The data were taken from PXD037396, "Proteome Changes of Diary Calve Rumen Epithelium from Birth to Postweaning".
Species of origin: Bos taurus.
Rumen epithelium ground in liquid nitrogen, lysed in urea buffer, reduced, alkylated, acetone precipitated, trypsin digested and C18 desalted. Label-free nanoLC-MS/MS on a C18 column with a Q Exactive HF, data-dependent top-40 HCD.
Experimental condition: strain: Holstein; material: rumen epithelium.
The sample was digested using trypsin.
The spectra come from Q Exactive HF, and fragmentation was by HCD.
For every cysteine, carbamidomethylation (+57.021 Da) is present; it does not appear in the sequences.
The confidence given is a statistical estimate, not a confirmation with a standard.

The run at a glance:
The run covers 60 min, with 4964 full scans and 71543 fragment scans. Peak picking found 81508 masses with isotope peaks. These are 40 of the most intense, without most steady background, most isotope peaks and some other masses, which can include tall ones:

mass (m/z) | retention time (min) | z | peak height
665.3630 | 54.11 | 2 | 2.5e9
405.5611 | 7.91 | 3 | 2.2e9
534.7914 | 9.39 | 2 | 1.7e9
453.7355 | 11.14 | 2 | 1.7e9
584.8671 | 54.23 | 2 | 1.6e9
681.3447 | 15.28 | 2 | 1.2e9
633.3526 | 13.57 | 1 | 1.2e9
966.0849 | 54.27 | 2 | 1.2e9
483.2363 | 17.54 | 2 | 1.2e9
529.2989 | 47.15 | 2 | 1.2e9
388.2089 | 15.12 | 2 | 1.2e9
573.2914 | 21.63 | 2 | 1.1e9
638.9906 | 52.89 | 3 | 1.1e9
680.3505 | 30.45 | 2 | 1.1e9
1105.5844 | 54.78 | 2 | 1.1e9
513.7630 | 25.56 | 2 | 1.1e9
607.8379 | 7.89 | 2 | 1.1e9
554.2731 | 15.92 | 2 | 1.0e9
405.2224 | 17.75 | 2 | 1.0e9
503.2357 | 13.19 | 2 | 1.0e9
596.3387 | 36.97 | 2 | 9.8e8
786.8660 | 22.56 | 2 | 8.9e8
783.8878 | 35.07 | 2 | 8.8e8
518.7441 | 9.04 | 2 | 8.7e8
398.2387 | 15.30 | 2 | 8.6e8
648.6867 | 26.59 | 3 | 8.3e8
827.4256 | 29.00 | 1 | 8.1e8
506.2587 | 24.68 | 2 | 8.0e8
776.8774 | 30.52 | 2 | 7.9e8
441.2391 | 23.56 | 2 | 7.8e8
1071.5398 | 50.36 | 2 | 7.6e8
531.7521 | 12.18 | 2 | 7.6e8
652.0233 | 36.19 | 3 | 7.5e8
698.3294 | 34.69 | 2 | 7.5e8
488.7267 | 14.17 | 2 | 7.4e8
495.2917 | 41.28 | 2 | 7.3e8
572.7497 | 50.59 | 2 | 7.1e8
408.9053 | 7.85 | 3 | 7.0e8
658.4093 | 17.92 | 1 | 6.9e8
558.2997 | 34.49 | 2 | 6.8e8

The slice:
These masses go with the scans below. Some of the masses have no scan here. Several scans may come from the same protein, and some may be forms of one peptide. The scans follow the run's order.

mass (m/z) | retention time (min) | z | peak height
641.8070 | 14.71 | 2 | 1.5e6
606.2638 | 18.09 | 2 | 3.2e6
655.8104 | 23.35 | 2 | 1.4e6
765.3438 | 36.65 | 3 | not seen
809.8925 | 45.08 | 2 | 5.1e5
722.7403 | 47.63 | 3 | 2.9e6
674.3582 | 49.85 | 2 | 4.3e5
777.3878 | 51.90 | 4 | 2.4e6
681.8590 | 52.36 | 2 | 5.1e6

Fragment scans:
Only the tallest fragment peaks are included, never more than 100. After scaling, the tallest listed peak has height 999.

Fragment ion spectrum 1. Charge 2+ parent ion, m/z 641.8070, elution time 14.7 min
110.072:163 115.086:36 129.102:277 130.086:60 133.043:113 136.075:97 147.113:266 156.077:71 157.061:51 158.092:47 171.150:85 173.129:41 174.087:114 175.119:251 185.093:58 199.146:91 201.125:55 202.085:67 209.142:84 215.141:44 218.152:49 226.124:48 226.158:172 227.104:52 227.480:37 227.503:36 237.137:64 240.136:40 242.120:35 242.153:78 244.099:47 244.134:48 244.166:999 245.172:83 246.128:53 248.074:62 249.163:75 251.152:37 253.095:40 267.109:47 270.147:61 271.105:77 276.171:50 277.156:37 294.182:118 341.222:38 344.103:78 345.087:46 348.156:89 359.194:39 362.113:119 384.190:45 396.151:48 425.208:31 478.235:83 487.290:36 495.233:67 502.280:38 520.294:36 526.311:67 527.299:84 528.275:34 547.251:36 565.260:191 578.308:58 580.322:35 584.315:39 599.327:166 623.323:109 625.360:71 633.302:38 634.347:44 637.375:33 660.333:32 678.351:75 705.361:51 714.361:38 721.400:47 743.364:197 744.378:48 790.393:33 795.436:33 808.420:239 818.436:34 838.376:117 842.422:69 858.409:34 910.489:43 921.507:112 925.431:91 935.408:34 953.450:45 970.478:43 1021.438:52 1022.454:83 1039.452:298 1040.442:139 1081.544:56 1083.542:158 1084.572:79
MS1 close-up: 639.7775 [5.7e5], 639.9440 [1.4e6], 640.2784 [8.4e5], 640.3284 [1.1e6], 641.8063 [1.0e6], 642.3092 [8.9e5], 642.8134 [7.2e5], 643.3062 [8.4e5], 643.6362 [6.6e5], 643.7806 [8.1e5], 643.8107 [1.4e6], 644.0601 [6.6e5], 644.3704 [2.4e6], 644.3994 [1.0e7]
Peak annotations:
mz,ion
147.113,y1
244.166,y2
359.194,y3
487.290,y4
634.347,y5
721.400,y6
808.420,y7
921.507,y8
1081.544,y9
202.085,b2
362.113,b3
1039.452,b9
129.102,y1-H2O
130.086,y1-NH3
344.103,b3-H2O
345.087,b3-NH3
1021.438,b9-H2O
174.087,a2
633.302,precursor-NH3^2
133.043,imm C(cam)
Ranked matches:
1. NSCISSFKDPK (confidence 0.99)
Protein: Lymphocyte cytosolic protein 1 (LCP1, A0A3Q1LSN0)

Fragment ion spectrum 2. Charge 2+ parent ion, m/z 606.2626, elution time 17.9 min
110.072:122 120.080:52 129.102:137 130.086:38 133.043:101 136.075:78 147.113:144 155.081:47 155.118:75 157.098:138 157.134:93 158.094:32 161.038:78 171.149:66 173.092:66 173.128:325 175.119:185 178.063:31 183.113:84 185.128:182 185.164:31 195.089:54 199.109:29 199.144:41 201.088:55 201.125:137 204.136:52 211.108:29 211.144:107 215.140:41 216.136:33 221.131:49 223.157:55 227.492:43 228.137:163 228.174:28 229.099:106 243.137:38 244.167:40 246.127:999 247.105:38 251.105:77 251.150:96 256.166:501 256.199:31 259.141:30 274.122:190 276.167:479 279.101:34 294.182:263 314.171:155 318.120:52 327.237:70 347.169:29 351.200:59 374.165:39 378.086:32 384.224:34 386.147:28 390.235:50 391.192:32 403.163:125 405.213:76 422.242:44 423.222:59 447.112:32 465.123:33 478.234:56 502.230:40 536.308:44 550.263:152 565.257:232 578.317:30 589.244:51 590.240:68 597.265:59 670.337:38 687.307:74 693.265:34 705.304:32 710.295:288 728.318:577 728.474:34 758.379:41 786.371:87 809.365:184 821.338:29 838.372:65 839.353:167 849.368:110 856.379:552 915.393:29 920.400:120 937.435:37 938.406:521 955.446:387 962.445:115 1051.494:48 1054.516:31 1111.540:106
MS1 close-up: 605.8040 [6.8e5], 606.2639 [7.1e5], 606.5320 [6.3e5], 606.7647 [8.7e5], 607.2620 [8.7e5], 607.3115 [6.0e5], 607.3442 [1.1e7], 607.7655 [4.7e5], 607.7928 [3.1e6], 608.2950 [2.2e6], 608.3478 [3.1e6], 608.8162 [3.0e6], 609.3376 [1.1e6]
Peak annotations:
mz,ion
147.113,y1
390.235,y4
550.263,y5
710.295,y6
809.365,y7
938.406,y8
1051.494,y9
274.122,b2
403.163,b3
502.230,b4
129.102,y1-H2O
130.086,y1-NH3
693.265,y6-NH3
920.400,y8-H2O
133.043,a1
246.127,a2
597.265,precursor-H2O^2
465.123,internal CCGS
Ranked matches:
1. CIEVCCGSVK (confidence 0.99)
Protein: Sodium/potassium-transporting ATPase subunit alpha-1 (ATP1A1, Q08DA1)
Likely interfering peptide: VGVVQYSSDTR (2+, m/z 605.81): b2 157.098, y1 175.119, b3 256.166, y2 276.167, y3 391.192, y5 565.257, y6 728.318, y7 856.379, y8 955.446, y9 1054.516, y10 1111.540

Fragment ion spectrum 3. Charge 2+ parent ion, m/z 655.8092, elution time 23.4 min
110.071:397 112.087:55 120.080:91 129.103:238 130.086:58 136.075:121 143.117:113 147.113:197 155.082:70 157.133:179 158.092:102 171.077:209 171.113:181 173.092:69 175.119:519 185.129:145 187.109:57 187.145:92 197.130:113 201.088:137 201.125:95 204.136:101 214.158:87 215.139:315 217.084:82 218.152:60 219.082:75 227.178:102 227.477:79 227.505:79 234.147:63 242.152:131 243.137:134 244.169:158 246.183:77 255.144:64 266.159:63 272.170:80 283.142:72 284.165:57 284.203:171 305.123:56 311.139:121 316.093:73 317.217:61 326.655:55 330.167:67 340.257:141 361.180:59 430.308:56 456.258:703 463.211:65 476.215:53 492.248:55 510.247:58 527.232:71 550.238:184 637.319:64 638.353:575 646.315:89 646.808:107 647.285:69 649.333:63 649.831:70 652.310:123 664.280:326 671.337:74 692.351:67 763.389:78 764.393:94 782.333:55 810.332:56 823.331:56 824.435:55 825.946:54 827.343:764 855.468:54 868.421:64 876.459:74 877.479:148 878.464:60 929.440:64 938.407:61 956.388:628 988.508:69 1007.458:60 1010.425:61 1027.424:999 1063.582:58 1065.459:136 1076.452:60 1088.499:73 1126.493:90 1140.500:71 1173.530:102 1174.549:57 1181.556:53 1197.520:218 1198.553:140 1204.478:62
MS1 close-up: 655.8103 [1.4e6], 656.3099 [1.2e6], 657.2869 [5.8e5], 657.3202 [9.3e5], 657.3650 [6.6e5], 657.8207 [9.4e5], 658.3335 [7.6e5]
Peak annotations:
mz,ion
175.119,y1
463.211,y3
550.238,y4
664.280,y5
827.343,y6
956.388,y7
1027.424,y8
1140.500,y9
1197.520,y10
171.113,b2
158.092,y1-NH3
810.332,y6-NH3
143.117,a2
646.808,precursor-H2O^2
112.087,imm R-NH3
136.075,imm Y
Ranked matches:
1. LGIAEYNSQCR (confidence 0.99)
Protein: Isoleucine--tRNA ligase, cytoplasmic (IARS1, A0AAA9TK25)

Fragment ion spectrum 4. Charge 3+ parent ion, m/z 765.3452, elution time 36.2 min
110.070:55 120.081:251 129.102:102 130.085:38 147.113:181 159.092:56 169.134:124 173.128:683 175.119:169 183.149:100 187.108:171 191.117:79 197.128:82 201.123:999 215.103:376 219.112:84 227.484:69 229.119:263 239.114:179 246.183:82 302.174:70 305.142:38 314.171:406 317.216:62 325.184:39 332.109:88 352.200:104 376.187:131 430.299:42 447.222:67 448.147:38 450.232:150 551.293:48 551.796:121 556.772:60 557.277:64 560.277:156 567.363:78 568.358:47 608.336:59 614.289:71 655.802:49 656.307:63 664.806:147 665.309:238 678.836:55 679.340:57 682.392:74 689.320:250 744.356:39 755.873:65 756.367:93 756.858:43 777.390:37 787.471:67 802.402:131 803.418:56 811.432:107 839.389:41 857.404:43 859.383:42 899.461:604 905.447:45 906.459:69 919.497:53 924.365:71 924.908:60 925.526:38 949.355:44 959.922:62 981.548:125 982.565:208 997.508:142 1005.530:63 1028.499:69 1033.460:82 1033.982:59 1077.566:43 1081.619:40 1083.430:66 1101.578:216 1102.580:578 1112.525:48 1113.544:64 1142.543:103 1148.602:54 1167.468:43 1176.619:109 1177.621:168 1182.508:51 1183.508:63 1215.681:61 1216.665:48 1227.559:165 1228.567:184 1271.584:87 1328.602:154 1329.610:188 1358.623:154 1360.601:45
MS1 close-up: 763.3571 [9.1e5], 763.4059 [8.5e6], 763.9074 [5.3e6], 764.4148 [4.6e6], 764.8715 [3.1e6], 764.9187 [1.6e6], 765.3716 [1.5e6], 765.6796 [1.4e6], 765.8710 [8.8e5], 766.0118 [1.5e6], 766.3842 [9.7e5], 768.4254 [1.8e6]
Peak annotations:
mz,ion
175.119,y1
560.277,y5
689.320,y6
802.402,y7
899.461,y8
450.232,y8^2
1028.499,y9
1142.543,y10
1271.584,y11
1358.623,y12
959.922,y17^2
1033.460,y18^2
229.119,b2
376.187,b3
447.222,b4
924.908,b16^2
201.123,a2
120.081,imm F
Ranked matches:
1. DIFAMDDKSENEPIENEAAR (confidence 0.99)
Protein: Succinate--CoA ligase [GDP-forming] subunit beta, mitochondrial (SUCLG2, Q3MHX5)
Likely interfering peptide: SLTNDWEDHLAVK (2+, m/z 764.37): y1 147.113, y2 246.183, y3 317.216, y4 430.299, y5 567.363, y6 682.392, y7 811.432, y8 997.508

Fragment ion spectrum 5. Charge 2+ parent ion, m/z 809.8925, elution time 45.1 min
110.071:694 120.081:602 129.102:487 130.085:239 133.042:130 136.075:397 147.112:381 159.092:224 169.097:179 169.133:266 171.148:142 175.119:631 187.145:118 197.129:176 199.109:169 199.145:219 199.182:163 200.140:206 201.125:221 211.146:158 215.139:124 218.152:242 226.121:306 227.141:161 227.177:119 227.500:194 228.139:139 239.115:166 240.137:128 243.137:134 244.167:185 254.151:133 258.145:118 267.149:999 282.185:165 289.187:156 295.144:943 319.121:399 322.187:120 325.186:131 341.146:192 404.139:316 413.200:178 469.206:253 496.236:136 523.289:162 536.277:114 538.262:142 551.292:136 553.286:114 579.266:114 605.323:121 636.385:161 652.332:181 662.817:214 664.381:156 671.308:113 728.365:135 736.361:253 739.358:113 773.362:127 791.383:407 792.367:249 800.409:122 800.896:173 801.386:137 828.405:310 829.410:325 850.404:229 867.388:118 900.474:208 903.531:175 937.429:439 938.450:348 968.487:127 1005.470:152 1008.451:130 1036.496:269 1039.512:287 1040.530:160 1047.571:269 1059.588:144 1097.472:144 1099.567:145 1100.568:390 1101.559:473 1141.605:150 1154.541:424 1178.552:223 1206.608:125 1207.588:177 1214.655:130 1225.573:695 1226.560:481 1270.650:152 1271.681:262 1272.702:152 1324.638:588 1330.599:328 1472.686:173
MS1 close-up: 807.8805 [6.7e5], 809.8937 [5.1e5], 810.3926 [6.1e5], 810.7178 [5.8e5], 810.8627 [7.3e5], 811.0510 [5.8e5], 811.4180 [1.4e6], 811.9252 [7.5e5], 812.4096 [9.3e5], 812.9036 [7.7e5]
Peak annotations:
mz,ion
147.112,y1
218.152,y2
289.187,y3
553.286,y5
938.450,y9
1039.512,y10
1154.541,y11
1225.573,y12
1324.638,y13
662.817,y13^2
736.361,y14^2
295.144,b2
1330.599,b12
1472.686,b14
129.102,y1-H2O
130.085,y1-NH3
200.140,y2-H2O
201.125,y2-NH3
536.277,y5-NH3
850.404,y8-NH3
267.149,a2
800.896,precursor-H2O^2
801.386,precursor-NH3^2
120.081,imm F
Ranked matches:
1. FFVADTANEALEAAK, carrying a sodium ion in place of a proton (+21.982 Da) at an undetermined site (confidence 0.90)
Protein: Succinate--CoA ligase [GDP-forming] subunit beta, mitochondrial (SUCLG2, Q3MHX5)

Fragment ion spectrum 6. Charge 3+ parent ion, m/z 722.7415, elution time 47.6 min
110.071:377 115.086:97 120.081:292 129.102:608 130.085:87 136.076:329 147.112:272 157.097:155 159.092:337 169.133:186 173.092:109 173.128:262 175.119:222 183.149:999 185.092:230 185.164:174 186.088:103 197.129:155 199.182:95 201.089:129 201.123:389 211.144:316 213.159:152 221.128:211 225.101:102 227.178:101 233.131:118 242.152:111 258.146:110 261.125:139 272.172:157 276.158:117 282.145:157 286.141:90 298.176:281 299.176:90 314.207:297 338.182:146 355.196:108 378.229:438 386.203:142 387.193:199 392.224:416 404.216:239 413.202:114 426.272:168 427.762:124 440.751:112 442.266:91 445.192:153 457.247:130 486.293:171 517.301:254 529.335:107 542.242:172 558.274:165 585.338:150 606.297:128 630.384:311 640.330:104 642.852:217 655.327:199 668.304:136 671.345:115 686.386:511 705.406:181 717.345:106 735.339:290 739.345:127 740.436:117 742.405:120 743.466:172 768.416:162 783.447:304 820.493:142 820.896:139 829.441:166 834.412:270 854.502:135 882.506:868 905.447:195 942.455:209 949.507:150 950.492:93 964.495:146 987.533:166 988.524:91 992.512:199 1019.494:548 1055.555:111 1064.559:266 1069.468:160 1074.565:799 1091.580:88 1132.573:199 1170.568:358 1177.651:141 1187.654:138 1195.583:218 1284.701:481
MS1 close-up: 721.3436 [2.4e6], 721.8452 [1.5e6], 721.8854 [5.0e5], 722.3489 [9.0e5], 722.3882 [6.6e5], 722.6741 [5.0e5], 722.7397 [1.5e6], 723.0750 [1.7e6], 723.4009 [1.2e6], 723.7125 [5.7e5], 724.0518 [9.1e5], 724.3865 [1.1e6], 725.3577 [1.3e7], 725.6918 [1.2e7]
Peak annotations:
mz,ion
147.112,y1
276.158,y2
404.216,y3
517.301,y4
630.384,y5
743.466,y6
987.533,y8
1074.565,y9
1187.654,y10
1284.701,y11
642.852,y11^2
185.092,b2
298.176,b3
426.272,b4
686.386,b6
783.447,b7
392.224,b7^2
882.506,b8
129.102,y1-H2O
130.085,y1-NH3
258.146,y2-H2O
386.203,y3-H2O
387.193,y3-NH3
854.502,y7-H2O
157.097,a2
413.202,internal PISD
445.192,internal ISDE
457.247,internal PYPV
542.242,internal PISDE
655.327,internal PISDEI
136.076,imm Y
Ranked matches:
1. SPLKPYPVPISDEILIQEK (confidence 0.99)
Protein: Isoleucine--tRNA ligase, cytoplasmic (IARS1, A0AAA9TK25)

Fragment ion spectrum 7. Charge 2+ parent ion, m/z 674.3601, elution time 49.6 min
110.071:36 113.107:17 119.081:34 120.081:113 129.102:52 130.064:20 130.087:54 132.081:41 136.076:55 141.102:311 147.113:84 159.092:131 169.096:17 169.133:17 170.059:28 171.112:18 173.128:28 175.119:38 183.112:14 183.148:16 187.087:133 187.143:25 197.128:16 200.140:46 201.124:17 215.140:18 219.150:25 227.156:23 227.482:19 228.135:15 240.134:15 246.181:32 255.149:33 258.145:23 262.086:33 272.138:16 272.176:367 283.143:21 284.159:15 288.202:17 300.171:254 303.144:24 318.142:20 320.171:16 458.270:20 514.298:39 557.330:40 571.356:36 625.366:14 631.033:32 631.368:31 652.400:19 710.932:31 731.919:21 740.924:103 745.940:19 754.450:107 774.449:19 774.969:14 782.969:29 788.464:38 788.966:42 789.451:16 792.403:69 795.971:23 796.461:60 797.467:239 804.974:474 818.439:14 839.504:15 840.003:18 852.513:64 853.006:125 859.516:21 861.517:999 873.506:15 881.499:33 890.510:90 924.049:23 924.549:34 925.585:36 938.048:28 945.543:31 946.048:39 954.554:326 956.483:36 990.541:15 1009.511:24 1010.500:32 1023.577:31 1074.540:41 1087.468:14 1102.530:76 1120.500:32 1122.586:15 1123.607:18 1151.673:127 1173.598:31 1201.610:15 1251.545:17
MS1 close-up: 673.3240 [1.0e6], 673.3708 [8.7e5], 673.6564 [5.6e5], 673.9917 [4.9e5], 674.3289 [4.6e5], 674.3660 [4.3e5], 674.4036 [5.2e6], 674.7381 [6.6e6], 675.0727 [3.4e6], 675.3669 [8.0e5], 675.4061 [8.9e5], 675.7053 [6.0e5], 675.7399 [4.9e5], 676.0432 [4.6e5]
Peak annotations:
mz,ion
147.113,y1
246.181,y2
320.171,b2
792.403,b6
1102.530,b8
1201.610,b9
129.102,y1-H2O
130.087,y1-NH3
303.144,b2-NH3
1074.540,a8
120.081,imm F
136.076,imm Y
Ranked matches:
1. YRPLFDYFVK (confidence 0.90)
Protein: Isoleucine--tRNA ligase, cytoplasmic (IARS1, A0AAA9TK25)

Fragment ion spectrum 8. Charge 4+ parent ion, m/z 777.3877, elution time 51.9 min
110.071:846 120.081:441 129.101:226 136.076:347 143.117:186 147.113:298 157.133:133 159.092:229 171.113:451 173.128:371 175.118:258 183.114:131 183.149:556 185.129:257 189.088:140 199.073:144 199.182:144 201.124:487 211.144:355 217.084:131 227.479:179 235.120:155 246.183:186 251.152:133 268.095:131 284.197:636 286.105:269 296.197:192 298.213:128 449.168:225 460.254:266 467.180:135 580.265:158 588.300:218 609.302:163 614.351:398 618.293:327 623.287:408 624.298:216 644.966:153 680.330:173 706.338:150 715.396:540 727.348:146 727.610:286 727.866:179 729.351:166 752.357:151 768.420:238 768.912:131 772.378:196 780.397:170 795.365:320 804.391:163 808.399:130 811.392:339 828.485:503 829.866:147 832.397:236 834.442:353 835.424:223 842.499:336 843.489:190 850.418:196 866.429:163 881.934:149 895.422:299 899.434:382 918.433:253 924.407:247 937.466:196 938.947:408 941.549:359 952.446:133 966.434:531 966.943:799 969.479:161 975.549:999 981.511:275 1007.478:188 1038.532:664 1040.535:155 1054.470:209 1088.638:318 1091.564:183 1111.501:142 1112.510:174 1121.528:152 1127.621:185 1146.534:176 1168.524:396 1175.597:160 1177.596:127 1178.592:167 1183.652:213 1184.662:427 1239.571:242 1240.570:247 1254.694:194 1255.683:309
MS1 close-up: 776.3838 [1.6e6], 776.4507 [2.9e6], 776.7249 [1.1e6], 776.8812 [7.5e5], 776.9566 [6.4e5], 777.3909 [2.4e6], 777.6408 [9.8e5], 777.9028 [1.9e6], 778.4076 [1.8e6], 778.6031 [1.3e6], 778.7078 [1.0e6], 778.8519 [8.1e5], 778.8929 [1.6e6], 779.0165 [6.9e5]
Peak annotations:
mz,ion
175.118,y1
460.254,y4
834.442,y8
981.511,y9
1038.532,y10
1175.597,y11
588.300,y11^2
895.422,y18^2
938.947,y19^2
1007.478,y20^2
1121.528,y22^2
850.418,y25^3
899.434,y26^3
969.479,y28^3
201.124,b2
780.397,b15^2
1112.510,y22-H2O^2
183.114,b2-H2O
173.128,a2
110.071,imm H
120.081,imm F
Ranked matches:
1. ISPLFGHLDLHSGGQSGPMHGFGFGLPTSR (confidence 0.90)
Protein: Branched-chain alpha-ketoacid dehydrogenase kinase (BCKDK, Q2KJG8)
Likely interfering peptide: DTSYLFITGPDVVK (2+, m/z 777.91): y1 147.113, b2 217.084, y2 246.183, b4 467.180, b5 580.265, y6 614.351, y7 715.396, y8 828.485, y9 975.549, y10 1088.638

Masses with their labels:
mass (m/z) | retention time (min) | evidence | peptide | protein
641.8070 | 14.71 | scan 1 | NSCISSFKDPK | LCP1
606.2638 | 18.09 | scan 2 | CIEVCCGSVK | ATP1A1
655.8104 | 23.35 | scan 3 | LGIAEYNSQCR | IARS1
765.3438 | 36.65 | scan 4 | DIFAMDDKSENEPIENEAAR | SUCLG2
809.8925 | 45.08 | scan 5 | FFVADTANEALEAAK and a sodium ion in place of a proton (+21.982 Da), position not fixed by the fragments | SUCLG2
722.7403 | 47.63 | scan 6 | SPLKPYPVPISDEILIQEK | IARS1
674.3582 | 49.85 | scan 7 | YRPLFDYFVK | IARS1
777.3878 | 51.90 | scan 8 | ISPLFGHLDLHSGGQSGPMHGFGFGLPTSR | BCKDK
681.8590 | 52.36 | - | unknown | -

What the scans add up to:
- Scans 3, 6 and 7: 3 peptides of Isoleucine--tRNA ligase, cytoplasmic (IARS1, A0AAA9TK25). These scans cover residues 127-137, 305-314 and 1055-1073 of its 1278 residues.
- Scans 4 and 5: 2 peptides of Succinate--CoA ligase [GDP-forming] subunit beta, mitochondrial (SUCLG2, Q3MHX5). These scans cover residues 59-73 and 272-291 of its 432 residues.